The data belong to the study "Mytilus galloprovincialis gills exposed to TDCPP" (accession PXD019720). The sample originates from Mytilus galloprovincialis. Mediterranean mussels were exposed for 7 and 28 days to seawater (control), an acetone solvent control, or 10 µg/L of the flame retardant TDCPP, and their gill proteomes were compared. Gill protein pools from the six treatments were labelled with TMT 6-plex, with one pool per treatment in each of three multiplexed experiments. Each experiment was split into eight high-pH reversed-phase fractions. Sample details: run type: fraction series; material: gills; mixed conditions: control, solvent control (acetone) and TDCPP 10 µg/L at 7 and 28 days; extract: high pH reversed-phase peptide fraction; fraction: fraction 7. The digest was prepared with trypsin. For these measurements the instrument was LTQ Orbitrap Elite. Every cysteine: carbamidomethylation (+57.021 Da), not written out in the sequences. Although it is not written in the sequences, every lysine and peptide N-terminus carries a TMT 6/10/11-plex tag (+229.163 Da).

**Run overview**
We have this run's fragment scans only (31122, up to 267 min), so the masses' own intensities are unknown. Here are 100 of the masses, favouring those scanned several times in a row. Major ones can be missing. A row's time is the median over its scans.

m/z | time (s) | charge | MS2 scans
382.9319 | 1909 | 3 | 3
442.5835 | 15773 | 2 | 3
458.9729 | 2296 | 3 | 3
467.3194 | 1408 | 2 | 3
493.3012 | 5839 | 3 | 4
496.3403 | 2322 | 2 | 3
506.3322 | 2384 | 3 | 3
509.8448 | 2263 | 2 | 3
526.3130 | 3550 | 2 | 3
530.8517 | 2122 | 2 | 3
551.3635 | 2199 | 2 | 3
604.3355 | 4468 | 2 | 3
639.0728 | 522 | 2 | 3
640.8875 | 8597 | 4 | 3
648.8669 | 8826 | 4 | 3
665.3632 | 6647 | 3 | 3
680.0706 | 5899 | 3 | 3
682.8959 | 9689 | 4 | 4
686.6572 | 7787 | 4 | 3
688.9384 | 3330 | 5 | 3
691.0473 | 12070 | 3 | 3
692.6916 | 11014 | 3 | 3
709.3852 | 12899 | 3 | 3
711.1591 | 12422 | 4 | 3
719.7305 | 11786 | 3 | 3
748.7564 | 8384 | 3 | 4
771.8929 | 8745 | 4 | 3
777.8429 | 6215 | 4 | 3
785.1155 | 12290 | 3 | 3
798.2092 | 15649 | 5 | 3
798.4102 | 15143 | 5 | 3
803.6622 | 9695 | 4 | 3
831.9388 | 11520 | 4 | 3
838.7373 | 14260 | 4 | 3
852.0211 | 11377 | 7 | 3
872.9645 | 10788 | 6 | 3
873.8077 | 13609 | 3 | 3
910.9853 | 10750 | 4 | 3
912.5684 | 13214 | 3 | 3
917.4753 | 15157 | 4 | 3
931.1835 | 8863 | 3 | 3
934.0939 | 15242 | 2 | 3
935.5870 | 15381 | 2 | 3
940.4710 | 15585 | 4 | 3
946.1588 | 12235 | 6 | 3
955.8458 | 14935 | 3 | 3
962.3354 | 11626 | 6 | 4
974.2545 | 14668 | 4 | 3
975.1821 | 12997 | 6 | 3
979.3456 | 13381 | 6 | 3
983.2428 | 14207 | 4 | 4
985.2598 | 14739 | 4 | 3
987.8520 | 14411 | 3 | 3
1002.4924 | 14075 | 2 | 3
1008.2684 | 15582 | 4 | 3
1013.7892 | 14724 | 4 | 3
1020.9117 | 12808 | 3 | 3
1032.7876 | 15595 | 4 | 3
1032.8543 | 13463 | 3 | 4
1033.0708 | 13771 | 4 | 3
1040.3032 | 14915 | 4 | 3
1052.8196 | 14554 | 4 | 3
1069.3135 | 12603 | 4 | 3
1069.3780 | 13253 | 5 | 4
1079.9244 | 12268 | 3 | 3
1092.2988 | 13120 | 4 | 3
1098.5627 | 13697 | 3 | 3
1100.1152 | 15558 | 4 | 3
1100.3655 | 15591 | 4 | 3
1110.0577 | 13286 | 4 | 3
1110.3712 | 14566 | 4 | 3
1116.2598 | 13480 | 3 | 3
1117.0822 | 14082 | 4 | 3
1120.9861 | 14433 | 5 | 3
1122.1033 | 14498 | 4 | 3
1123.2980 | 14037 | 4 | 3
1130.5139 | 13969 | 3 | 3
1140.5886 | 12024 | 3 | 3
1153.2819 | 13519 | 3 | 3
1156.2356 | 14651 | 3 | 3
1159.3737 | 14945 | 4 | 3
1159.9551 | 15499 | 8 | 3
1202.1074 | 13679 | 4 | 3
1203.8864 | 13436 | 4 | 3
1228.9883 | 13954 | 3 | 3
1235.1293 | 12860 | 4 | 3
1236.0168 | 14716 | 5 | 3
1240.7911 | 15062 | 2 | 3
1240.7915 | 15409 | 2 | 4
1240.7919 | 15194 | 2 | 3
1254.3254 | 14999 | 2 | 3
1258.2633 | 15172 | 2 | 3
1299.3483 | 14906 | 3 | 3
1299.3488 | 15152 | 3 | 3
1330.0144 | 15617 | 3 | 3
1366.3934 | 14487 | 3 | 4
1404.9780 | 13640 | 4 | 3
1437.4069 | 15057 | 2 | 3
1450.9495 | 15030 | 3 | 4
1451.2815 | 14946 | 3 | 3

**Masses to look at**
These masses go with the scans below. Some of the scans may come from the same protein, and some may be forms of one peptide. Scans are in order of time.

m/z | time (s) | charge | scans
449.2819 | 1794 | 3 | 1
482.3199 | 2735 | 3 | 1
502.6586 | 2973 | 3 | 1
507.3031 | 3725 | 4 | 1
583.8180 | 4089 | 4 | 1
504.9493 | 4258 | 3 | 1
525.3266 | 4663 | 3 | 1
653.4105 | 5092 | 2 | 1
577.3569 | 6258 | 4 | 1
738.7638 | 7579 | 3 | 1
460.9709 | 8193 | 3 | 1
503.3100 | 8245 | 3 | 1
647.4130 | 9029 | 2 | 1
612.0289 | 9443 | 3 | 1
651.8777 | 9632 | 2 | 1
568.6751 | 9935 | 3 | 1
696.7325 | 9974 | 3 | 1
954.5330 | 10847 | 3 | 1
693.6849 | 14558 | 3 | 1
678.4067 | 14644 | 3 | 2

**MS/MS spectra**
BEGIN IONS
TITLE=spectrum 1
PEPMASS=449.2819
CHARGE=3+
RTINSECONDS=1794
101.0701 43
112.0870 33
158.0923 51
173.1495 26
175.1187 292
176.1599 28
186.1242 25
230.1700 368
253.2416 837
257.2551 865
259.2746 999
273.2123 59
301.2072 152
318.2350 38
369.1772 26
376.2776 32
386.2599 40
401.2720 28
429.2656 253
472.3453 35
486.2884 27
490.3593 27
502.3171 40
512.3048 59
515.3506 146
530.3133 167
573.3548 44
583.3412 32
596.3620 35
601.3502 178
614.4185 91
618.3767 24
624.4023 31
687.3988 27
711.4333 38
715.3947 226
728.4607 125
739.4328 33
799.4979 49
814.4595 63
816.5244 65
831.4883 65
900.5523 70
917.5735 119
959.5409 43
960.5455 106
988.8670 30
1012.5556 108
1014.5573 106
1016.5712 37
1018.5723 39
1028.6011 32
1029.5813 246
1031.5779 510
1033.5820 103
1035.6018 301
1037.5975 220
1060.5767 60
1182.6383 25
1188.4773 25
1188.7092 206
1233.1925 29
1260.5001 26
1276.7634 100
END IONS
Peak annotations:
101.0701,imm Q
112.0870,imm R-NH3
158.0923,y1-NH3
175.1187,y1
230.1700,cleaved tag
273.2123,a1
301.2072,b1
401.2720,a2
429.2656,b2
502.3171,a3
512.3048,b3-H2O
515.3506,y2-NH3
530.3133,b3
573.3548,a4
583.3412,b4-H2O
601.3502,b4
614.4185,y3-NH3
687.3988,a5
715.3947,b5
728.4607,y4-NH3
799.4979,y5-NH3
814.4595,b6
816.5244,y5
900.5523,y6-NH3
917.5735,y6
1028.6011,y7-NH3
Sequences that fit:
1. AQTANVKR (99%)
Source protein: Flotillin (MGAL_10B055719, A0A8B6CV11)

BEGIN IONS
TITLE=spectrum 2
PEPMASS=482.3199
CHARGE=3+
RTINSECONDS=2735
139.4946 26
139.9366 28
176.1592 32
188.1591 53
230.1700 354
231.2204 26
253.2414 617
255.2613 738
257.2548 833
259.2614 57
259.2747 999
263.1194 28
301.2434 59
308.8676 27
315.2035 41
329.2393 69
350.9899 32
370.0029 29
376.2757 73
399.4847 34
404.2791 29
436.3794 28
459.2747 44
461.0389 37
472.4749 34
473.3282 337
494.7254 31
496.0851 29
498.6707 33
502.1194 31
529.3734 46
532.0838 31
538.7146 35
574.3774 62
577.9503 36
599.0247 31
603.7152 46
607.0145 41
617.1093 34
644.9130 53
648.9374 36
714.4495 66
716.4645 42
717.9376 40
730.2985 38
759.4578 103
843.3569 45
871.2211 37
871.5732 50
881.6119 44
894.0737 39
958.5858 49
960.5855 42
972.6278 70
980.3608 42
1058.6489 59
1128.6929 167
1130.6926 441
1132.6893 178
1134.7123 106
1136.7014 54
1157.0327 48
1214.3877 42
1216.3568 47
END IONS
Peak annotations:
230.1700,cleaved tag
301.2434,a1
329.2393,b1
376.2757,y1
473.3282,y2
574.3774,y3
759.4578,y5
871.5732,b4
972.6278,b5
Sequences that fit:
1. VKGQTPK (90%)
Source protein: Small subunit ribosomal protein S30e (MGAL_10B085061, A0A8B6DMY7)

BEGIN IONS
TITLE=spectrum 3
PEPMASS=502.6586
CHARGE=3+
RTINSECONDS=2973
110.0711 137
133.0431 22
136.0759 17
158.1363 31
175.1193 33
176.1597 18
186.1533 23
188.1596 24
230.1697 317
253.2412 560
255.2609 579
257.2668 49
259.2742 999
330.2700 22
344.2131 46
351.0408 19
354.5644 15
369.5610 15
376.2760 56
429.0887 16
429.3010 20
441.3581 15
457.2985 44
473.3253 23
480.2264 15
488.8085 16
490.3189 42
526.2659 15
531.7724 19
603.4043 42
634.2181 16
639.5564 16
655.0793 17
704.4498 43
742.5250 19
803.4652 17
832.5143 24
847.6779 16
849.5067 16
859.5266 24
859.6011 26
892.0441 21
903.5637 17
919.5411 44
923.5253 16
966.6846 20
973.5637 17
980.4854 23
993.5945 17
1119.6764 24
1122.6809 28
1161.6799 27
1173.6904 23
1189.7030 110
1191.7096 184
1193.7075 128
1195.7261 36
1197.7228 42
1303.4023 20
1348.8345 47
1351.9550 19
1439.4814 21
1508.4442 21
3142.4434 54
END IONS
Peak annotations:
230.1697,cleaved tag
344.2131,y4-NH3(2+)
376.2760,y1
490.3189,y2
603.4043,y3
704.4498,y4
832.5143,y5
903.5637,b4
919.5411,y6
Sequences that fit:
1. KSQTLNK (90%)
Source protein: SUN domain-containing protein 1/2 (MGAL_10B065561, A0A8B6HKT2)

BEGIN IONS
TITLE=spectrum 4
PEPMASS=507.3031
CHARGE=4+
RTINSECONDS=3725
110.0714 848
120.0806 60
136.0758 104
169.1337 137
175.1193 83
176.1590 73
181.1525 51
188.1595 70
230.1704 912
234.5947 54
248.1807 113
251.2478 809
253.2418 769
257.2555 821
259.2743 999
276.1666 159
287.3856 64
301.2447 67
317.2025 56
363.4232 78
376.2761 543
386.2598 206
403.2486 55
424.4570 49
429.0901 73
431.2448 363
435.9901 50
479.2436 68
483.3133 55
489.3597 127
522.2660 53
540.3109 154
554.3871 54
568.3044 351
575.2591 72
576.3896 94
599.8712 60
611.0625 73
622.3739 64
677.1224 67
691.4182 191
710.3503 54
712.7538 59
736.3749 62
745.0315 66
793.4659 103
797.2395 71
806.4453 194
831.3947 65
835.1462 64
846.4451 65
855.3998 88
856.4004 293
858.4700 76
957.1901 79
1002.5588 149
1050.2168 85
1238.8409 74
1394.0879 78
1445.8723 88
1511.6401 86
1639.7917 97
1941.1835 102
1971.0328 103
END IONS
Peak annotations:
110.0714,imm H
230.1704,cleaved tag
317.2025,b1
376.2761,y1
403.2486,a2
431.2448,b2
489.3597,y2
540.3109,a3
554.3871,int VKP
568.3044,b3
576.3896,y3
691.4182,y4
806.4453,y5
1002.5588,y7
Sequences that fit:
1. SNHVKPVDDSIK (99%)
Source protein: WD repeat-containing protein 20 (MGAL_10B033601, A0A8B6DRG6)

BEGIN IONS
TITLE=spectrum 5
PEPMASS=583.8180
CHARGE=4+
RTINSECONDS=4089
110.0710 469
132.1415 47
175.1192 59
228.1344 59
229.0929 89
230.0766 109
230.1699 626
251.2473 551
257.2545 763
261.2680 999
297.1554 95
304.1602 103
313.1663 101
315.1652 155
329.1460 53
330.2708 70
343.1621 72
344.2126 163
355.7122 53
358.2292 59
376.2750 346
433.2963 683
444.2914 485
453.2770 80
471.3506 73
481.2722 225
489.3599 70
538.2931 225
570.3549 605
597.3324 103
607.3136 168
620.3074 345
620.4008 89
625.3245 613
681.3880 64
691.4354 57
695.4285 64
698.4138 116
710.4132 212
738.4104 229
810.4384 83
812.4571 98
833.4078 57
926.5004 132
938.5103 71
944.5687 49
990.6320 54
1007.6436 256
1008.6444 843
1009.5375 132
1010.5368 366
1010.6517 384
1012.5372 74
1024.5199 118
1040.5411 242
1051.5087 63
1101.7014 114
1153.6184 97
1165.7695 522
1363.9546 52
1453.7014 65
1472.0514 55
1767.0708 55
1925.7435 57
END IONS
Peak annotations:
110.0710,imm H
230.0766,int GDG
230.1699,cleaved tag
304.1602,b4-H2O(2+)
313.1663,b4(2+)
329.1460,int VGDG
343.1621,int GDGI
344.2126,b1
376.2750,y1
433.2963,y2
453.2770,a2
481.2722,b2
538.2931,b3
570.3549,y3
597.3324,a4
607.3136,b4-H2O
625.3245,b4
681.3880,y4-NH3
698.4138,y4
710.4132,a5
738.4104,b5
812.4571,y5
926.5004,y6
1040.5411,y7
1153.6184,y8
Sequences that fit:
1. NHGSLVGDGIINNNQHGK (99%)
Source protein: Putative C1q domain containing protein MgC1q9 (MgC1q9, F0V446)

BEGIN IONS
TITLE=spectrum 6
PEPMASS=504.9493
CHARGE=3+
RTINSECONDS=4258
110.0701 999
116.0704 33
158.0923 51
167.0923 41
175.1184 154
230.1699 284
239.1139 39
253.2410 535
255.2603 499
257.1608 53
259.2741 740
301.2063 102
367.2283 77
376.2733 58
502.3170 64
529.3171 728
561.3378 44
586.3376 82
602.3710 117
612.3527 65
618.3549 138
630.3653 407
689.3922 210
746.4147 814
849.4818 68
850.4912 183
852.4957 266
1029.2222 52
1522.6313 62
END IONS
Peak annotations:
110.0701,imm H
158.0923,y1-NH3
175.1184,y1
230.1699,cleaved tag
239.1139,int TH
257.1608,y2-NH3
301.2063,b1
529.3171,b3
561.3378,y5
602.3710,a4
612.3527,b4-H2O
618.3549,y6
630.3653,b4
689.3922,y7
746.4147,y8
Sequences that fit:
1. ALDTHGAGLSSVR (99%)
Source protein: Glycine C-acetyltransferase (MGAL_10B034623, A0A8B6GJF2)

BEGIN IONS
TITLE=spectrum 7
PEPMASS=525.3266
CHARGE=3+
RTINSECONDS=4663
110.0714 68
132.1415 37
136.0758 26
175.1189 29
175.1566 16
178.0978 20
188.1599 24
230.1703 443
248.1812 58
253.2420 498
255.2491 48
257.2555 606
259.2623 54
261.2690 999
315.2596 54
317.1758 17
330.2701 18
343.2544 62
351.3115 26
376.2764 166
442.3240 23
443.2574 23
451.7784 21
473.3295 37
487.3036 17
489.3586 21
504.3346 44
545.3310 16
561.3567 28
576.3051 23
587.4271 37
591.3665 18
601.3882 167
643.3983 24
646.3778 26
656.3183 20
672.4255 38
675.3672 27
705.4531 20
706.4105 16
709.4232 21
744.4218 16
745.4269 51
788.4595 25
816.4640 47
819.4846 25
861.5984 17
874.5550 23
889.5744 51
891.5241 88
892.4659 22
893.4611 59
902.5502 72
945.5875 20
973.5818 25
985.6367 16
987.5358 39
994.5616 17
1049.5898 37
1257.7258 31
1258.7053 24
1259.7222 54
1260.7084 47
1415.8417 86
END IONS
Peak annotations:
230.1703,cleaved tag
376.2764,y1
451.7784,b3(2+)
504.3346,y2
587.4271,b1
601.3882,y3
672.4255,y4
874.5550,a3
902.5502,b3
945.5875,a4
973.5818,b4
987.5358,y6
Sequences that fit:
1. KWEAPQK (90%)
Source protein: Type II protein arginine methyltransferase (MGAL_10B092795, A0A8B6BMR9)

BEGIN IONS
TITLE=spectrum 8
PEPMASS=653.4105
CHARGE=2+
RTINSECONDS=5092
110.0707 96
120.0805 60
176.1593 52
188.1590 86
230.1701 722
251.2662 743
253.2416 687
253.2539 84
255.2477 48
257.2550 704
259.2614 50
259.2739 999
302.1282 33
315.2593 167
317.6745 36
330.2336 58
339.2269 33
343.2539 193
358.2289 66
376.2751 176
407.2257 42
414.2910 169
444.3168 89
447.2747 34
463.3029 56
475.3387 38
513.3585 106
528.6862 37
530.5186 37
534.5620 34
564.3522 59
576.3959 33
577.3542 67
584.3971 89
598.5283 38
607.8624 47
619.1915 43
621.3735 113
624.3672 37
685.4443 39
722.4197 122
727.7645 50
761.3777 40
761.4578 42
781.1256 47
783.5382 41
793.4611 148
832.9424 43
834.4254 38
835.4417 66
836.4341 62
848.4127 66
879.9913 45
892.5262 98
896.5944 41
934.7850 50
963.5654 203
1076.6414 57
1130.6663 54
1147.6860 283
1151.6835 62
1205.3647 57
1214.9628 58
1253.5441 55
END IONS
Peak annotations:
230.1701,cleaved tag
315.2593,a1
343.2539,b1
376.2751,y1
414.2910,b2
463.3029,y2
513.3585,b3
564.3522,y3
584.3971,b4
621.3735,y4
685.4443,b5
722.4197,y5
793.4611,y6
892.5262,y7
963.5654,y8
Sequences that fit:
1. LAVATGTSK (99%)
Source protein: WD repeat-containing protein WRAP73 (MGAL_10B092009, A0A8B6BUD8)

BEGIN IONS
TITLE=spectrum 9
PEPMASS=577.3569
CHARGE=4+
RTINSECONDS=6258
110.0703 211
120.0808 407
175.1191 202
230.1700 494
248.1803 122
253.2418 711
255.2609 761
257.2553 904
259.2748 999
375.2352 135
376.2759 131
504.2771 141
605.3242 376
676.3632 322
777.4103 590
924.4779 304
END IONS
Peak annotations:
120.0808,imm F
175.1191,y1
230.1700,cleaved tag
375.2352,y3
504.2771,y4
605.3242,y5
676.3632,y6
777.4103,y7
924.4779,y8
Sequences that fit:
1. KKPEVLFTATETVR (99%)
Source protein: Sentrin-specific protease 1 (MGAL_10B080070, A0A8B6HG51)

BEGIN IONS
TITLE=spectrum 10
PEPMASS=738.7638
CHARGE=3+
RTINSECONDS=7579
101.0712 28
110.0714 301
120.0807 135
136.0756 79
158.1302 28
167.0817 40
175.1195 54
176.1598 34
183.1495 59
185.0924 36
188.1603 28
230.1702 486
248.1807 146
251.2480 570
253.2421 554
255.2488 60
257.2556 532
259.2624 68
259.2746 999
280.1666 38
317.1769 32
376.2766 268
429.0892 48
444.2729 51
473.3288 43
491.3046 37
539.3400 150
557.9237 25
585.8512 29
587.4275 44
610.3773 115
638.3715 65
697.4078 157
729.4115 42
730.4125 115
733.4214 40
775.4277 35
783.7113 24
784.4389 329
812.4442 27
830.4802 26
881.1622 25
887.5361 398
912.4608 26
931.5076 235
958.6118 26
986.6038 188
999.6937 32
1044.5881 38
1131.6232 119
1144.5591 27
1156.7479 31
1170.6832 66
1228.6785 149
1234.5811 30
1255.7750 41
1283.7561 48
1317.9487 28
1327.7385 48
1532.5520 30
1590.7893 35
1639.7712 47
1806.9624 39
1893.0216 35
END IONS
Peak annotations:
101.0712,imm Q
120.0807,imm F
136.0756,imm Y
230.1702,cleaved tag
376.2766,y1
444.2729,b4(2+)
539.3400,y2
585.8512,b7(2+)
587.4275,b1
610.3773,y3
697.4078,y4
784.4389,y5
887.5361,b4
931.5076,y6
958.6118,a5
986.6038,b5
1044.5881,y7
1131.6232,y8
1170.6832,b7
1228.6785,y9
1255.7750,a8
1283.7561,b8
1327.7385,y10
Sequences that fit:
1. KQGDVPSLFSSAYK (99%)
Source protein: Nuclear pore complex protein Nup98-Nup96 (MGAL_10B024820, A0A8B6DUI3)

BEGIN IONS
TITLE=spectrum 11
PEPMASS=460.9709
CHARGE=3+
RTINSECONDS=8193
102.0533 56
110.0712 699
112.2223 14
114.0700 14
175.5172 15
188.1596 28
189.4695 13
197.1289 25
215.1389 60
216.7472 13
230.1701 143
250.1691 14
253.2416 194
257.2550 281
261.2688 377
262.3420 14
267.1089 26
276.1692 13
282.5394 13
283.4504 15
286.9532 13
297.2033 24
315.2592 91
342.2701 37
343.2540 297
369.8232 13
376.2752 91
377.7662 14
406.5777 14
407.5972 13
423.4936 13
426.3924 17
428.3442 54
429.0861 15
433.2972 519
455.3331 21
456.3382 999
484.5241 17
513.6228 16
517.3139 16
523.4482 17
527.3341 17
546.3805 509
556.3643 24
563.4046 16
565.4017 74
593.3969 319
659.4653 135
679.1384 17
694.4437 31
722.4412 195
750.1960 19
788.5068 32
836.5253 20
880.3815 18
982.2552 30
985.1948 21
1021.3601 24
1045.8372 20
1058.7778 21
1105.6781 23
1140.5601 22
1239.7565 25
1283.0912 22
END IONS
Peak annotations:
110.0712,imm H
230.1701,cleaved tag
267.1089,int HE
297.2033,b3(2+)
315.2592,a1
343.2540,b1
376.2752,y1
428.3442,a2
433.2972,y2
456.3382,b2
546.3805,y3
565.4017,a3
593.3969,b3
659.4653,y4
694.4437,a4
722.4412,b4
788.5068,y5
Sequences that fit:
1. ILHEILGK (99%)
Source protein: Fucolectin tachylectin-4 pentraxin-1 domain-containing protein (MGAL_10B033594, A0A8B6DHU4)

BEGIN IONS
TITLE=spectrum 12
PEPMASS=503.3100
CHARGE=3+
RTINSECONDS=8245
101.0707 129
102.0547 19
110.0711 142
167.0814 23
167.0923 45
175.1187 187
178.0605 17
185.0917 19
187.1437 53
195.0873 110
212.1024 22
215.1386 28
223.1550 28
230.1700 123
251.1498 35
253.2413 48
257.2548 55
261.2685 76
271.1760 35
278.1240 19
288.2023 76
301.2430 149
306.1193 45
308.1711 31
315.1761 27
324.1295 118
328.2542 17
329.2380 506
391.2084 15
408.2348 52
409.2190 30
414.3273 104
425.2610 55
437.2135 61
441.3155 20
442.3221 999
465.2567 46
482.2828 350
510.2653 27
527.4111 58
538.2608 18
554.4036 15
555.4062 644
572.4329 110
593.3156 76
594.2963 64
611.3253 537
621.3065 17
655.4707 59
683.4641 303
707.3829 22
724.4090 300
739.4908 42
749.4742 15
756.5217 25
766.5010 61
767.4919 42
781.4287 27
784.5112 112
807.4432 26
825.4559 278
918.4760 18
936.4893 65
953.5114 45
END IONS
Peak annotations:
101.0707,imm Q
102.0547,imm E
110.0711,imm H
167.0923,int GH-CO
175.1187,y1
187.1437,int TL-CO
195.0873,int GH
215.1386,int TL
223.1550,int HL-CO
230.1700,cleaved tag
251.1498,int HL
271.1760,y2-NH3
288.2023,y2
301.2430,a1
306.1193,int EGH-H2O
308.1711,int GHL
324.1295,int EGH
329.2380,b1
408.2348,y3-NH3
414.3273,a2
425.2610,y3
437.2135,int LEGH
442.3221,b2
465.2567,y4-NH3
482.2828,y4
527.4111,a3
555.4062,b3
593.3156,y5-H2O
594.2963,y5-NH3
611.3253,y5
655.4707,a4
683.4641,b4
707.3829,y6-NH3
724.4090,y6
756.5217,a5
766.5010,b5-H2O
767.4919,b5-NH3
784.5112,b5
807.4432,y7-H2O
825.4559,y7
936.4893,y8-NH3
953.5114,y8
Sequences that fit:
1. VILQTLEGHLR (99%)
Source protein: Flotillin (MGAL_10B055719, A0A8B6CV11)

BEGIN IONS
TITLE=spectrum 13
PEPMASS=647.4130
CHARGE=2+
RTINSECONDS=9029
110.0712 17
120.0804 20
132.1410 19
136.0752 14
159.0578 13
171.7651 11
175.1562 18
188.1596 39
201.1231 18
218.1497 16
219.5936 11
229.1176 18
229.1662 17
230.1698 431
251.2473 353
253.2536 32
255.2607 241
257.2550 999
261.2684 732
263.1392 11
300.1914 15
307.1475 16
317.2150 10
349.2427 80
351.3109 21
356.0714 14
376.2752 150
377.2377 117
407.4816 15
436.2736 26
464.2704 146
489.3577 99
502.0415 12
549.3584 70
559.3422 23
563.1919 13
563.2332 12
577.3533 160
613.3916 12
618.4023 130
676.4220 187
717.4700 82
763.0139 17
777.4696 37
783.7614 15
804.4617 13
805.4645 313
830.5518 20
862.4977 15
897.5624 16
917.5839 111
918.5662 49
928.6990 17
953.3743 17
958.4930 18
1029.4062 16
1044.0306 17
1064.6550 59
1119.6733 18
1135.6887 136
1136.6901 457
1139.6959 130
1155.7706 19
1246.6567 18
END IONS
Peak annotations:
120.0804,imm F
230.1698,cleaved tag
349.2427,a1
376.2752,y1
377.2377,b1
436.2736,a2
464.2704,b2
489.3577,y2
549.3584,a3
559.3422,b3-H2O
577.3533,b3
717.4700,y4
777.4696,a5
805.4645,b5
830.5518,y5
917.5839,y6
Sequences that fit:
1. FSLDILK (15%)
2. FSLDLIK (15%)
3. FSIDLIK (15%)
Source protein: Uncharacterized protein (MGAL_10B081567, A0A8B6D2H1), if the peptide is right

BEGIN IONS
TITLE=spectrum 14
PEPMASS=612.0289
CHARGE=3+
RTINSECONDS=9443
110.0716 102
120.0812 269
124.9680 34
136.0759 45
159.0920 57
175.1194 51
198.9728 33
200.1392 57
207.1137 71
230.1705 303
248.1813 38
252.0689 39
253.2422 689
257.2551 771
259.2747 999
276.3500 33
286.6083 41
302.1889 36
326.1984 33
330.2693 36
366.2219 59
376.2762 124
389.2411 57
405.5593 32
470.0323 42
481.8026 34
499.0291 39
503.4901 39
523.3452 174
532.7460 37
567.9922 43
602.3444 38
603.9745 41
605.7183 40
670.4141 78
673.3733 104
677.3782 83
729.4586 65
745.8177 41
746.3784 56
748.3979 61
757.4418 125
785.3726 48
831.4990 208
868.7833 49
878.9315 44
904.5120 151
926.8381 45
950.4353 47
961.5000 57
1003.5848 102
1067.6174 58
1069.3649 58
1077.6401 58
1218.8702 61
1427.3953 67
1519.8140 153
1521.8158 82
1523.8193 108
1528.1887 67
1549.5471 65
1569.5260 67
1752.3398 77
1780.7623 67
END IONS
Peak annotations:
120.0812,imm F
230.1705,cleaved tag
376.2762,y1
523.3452,y2
670.4141,y3
757.4418,y4
831.4990,b3
904.5120,y5
1003.5848,y6
1077.6401,b5
Sequences that fit:
1. KEDVFSFFK (99%)
Source protein: Insulysin (MGAL_10B017303, A0A8B6FU65)

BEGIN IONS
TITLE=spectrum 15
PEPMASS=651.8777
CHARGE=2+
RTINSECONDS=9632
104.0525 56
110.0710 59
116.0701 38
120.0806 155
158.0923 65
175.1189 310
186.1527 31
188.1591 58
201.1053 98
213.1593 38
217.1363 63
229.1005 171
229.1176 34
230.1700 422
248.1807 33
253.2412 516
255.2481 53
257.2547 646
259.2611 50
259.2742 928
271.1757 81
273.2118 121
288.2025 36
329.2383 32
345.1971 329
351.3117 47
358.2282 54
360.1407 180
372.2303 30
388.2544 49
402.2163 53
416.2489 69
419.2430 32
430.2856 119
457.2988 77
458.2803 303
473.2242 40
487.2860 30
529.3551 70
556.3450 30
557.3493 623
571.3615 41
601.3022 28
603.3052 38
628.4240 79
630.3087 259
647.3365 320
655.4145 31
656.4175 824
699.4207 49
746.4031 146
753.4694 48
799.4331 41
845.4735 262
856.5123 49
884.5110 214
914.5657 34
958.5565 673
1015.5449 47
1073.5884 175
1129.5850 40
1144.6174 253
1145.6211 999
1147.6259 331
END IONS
Peak annotations:
104.0525,imm M
158.0923,y1-NH3
175.1189,y1
201.1053,int PM-CO
213.1593,int IV
229.1005,int PM
230.1700,cleaved tag
271.1757,y2-NH3
288.2025,y2
345.1971,b1
360.1407,int PMM
402.2163,y3-NH3
419.2430,y3
430.2856,a2
458.2803,b2
473.2242,int PMML
529.3551,a3
557.3493,b3
628.4240,a4
630.3087,y5-NH3
647.3365,y5
656.4175,b4
746.4031,y6
753.4694,b5
845.4735,y7
856.5123,a6
884.5110,b6
958.5565,y8
1015.5449,b7
Sequences that fit:
1. DIVVPMMLR (99%)
Source protein: Selenide, water dikinase (MGAL_10B046055, A0A8B6EP28)

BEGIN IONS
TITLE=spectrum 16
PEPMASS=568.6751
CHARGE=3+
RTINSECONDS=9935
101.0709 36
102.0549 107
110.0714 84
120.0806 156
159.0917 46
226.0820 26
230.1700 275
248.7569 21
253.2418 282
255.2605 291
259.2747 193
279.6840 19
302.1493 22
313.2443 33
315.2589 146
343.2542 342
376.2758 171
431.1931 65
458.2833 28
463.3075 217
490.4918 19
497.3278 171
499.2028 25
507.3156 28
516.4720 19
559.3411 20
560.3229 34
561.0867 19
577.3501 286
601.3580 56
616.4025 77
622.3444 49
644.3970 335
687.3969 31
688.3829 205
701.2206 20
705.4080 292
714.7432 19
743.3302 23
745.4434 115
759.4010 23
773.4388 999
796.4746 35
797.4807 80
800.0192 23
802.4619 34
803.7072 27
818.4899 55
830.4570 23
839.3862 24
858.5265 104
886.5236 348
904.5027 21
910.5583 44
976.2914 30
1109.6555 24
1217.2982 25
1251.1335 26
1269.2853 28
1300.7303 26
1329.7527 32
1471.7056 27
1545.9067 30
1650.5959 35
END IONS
Peak annotations:
101.0709,imm Q
102.0549,imm E
120.0806,imm F
230.1700,cleaved tag
302.1493,int PGF
315.2589,a1
343.2542,b1
376.2758,y1
431.1931,int PGFE
463.3075,y2
497.3278,b3
559.3411,y3-H2O
560.3229,y3-NH3
577.3501,y3
616.4025,a4
644.3970,b4
687.3969,y4-H2O
688.3829,y4-NH3
705.4080,y4
745.4434,a5
773.4388,b5
818.4899,y5
858.5265,a6
886.5236,b6
1109.6555,b8-H2O
Sequences that fit:
1. IPGFELIQNSK (99%)
Source protein: Reelin domain-containing protein (AM593_03219, A0A3L5TUU4)

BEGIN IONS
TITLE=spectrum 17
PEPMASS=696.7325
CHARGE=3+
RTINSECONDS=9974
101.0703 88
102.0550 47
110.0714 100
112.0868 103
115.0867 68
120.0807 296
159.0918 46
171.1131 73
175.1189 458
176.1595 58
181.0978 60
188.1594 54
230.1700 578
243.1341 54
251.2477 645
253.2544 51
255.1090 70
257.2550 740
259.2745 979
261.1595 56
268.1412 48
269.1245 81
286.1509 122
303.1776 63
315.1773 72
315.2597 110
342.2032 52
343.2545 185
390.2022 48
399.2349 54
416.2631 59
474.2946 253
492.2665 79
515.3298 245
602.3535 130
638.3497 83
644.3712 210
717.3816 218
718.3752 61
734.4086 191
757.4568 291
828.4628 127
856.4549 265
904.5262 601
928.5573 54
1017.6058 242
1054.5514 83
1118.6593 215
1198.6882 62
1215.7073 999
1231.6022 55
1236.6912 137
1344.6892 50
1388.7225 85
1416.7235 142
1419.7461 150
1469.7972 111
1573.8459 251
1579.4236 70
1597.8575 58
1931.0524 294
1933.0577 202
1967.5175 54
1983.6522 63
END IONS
Peak annotations:
101.0703,imm Q
102.0550,imm E
112.0868,imm R-NH3
120.0807,imm F
175.1189,y1
230.1700,cleaved tag
243.1341,int LE
261.1595,int LF
286.1509,y2-NH3
303.1776,y2
315.2597,a1
342.2032,int LEV
343.2545,b1
390.2022,int FLE
399.2349,y3-NH3
416.2631,y3
474.2946,b2
515.3298,y4
602.3535,b3
644.3712,y5
717.3816,b4
757.4568,y6
828.4628,b12-NH3(2+)
856.4549,b5-NH3
904.5262,y7
1017.6058,y8
1054.5514,b7-NH3
1118.6593,y9
1198.6882,y10-NH3
1215.7073,y10
1597.8575,y13-NH3
Sequences that fit:
1. IMQDRPTLFLEVIQR (99%)
Source protein: 4-hydroxyphenylpyruvate dioxygenase (MGAL_10B086676, A0A8B6BF89)

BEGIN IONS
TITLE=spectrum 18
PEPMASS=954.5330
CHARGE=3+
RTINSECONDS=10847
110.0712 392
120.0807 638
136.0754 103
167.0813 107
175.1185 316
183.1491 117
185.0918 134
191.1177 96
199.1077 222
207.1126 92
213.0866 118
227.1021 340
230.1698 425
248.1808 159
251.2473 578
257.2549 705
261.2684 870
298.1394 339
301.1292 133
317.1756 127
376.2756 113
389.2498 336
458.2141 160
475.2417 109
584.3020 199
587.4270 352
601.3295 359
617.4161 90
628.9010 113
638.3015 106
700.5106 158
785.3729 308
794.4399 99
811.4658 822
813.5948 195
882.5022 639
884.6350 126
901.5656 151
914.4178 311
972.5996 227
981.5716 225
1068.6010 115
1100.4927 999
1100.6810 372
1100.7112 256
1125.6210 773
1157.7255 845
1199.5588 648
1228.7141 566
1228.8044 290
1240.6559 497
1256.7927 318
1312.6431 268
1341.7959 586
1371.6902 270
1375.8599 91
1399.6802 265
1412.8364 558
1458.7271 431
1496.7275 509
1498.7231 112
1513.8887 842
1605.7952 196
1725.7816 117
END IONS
Peak annotations:
120.0807,imm F
175.1185,y1
230.1698,cleaved tag
389.2498,y3
584.3020,y5-NH3
587.4270,b1
601.3295,y5
628.9010,b8(2+)
700.5106,b2
794.4399,y7-NH3
811.4658,y7
813.5948,b3
882.5022,y8
884.6350,b4
981.5716,y9
1068.6010,y10
1100.7112,b6
1125.6210,y11
1157.7255,b7
1228.8044,a8
1240.6559,y12
1256.7927,b8
1371.6902,y13
1458.7271,y14
1605.7952,y15
Sequences that fit:
1. KLIATDGVFSMDGSVAPLPDITR (99%)
Source protein: Glycine C-acetyltransferase (MGAL_10B034623, A0A8B6GJF2)

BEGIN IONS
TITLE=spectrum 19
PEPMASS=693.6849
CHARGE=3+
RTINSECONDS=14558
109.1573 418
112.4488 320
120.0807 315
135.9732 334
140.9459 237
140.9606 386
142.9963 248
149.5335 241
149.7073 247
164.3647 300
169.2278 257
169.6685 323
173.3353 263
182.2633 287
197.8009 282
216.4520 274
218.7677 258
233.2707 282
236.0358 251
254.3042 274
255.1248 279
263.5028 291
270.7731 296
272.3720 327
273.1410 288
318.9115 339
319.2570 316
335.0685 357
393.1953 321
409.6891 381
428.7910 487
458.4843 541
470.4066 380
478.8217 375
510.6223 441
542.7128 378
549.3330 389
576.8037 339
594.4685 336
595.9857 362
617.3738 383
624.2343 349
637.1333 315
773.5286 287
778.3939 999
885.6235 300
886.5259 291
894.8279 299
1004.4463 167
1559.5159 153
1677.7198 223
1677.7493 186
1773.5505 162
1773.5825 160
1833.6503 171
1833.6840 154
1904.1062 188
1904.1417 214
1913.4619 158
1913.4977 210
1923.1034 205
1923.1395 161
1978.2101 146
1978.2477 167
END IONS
Peak annotations:
120.0807,imm F
409.6891,y6(2+)
778.3939,b5
1004.4463,y8
Sequences that fit:
1. QGFTDLLAEGFFDSFR (60%)
Source protein: DNA-(apurinic or apyrimidinic site) endonuclease (MGAL_10B004825, A0A8B6E5F8), if the peptide is right

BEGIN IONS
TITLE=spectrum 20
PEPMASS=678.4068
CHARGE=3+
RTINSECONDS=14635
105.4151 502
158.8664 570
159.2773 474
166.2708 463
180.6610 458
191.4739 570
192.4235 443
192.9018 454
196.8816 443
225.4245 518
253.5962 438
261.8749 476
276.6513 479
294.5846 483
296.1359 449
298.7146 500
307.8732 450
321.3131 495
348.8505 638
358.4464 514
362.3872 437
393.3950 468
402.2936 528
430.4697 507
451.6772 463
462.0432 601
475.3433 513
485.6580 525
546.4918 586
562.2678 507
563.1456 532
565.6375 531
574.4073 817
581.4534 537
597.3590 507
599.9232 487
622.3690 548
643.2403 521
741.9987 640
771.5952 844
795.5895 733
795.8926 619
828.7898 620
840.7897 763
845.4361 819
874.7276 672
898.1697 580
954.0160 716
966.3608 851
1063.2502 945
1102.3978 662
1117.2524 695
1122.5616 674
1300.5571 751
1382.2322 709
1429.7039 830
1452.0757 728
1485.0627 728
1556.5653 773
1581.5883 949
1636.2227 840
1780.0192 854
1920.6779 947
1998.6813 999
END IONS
Peak annotations: nothing assigned
Sequences that fit: unknown

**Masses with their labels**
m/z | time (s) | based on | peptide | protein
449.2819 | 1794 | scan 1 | AQTANVKR | Flotillin (A0A8B6CV11)
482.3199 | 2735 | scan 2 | VKGQTPK | Small subunit ribosomal protein S30e (A0A8B6DMY7)
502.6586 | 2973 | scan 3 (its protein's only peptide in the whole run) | KSQTLNK | SUN domain-containing protein 1/2 (A0A8B6HKT2) (rests on one peptide)
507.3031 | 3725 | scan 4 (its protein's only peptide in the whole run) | SNHVKPVDDSIK | WD repeat-containing protein 20 (A0A8B6DRG6) (rests on one peptide)
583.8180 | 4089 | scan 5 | NHGSLVGDGIINNNQHGK | MgC1q9
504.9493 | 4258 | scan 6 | ALDTHGAGLSSVR | Glycine C-acetyltransferase (A0A8B6GJF2)
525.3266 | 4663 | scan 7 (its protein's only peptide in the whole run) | KWEAPQK | Type II protein arginine methyltransferase (A0A8B6BMR9) (rests on one peptide)
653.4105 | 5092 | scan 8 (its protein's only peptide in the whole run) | LAVATGTSK | WD repeat-containing protein WRAP73 (A0A8B6BUD8) (rests on one peptide)
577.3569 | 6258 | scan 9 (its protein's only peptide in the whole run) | KKPEVLFTATETVR | Sentrin-specific protease 1 (A0A8B6HG51) (rests on one peptide)
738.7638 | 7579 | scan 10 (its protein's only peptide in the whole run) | KQGDVPSLFSSAYK | Nuclear pore complex protein Nup98-Nup96 (A0A8B6DUI3) (rests on one peptide)
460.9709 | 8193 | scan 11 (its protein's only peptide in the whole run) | ILHEILGK | Fucolectin tachylectin-4 pentraxin-1 domain-containing protein (A0A8B6DHU4) (rests on one peptide)
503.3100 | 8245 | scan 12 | VILQTLEGHLR | Flotillin (A0A8B6CV11)
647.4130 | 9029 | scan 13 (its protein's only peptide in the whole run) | FSLDILK (only a guess) | Uncharacterized protein (A0A8B6D2H1), if the peptide is right (rests on one peptide)
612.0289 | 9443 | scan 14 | KEDVFSFFK | Insulysin (A0A8B6FU65)
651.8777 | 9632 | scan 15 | DIVVPMMLR | Selenide, water dikinase (A0A8B6EP28)
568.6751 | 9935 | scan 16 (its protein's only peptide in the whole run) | IPGFELIQNSK | Reelin domain-containing protein (A0A3L5TUU4) (rests on one peptide)
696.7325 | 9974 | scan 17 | IMQDRPTLFLEVIQR | 4-hydroxyphenylpyruvate dioxygenase (A0A8B6BF89)
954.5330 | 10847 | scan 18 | KLIATDGVFSMDGSVAPLPDITR | Glycine C-acetyltransferase (A0A8B6GJF2)
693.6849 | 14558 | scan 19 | QGFTDLLAEGFFDSFR (uncertain) | DNA-(apurinic or apyrimidinic site) endonuclease (A0A8B6E5F8), if the peptide is right
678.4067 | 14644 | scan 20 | no label | -

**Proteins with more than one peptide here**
- Scans 1 and 12: 2 peptides of Flotillin (MGAL_10B055719, A0A8B6CV11). These scans cover residues 102-112 and 170-177 of its 424 residues.
- Scans 6 and 18: 2 peptides of Glycine C-acetyltransferase (MGAL_10B034623, A0A8B6GJF2). These scans cover residues 99-111 and 205-227 of its 444 residues.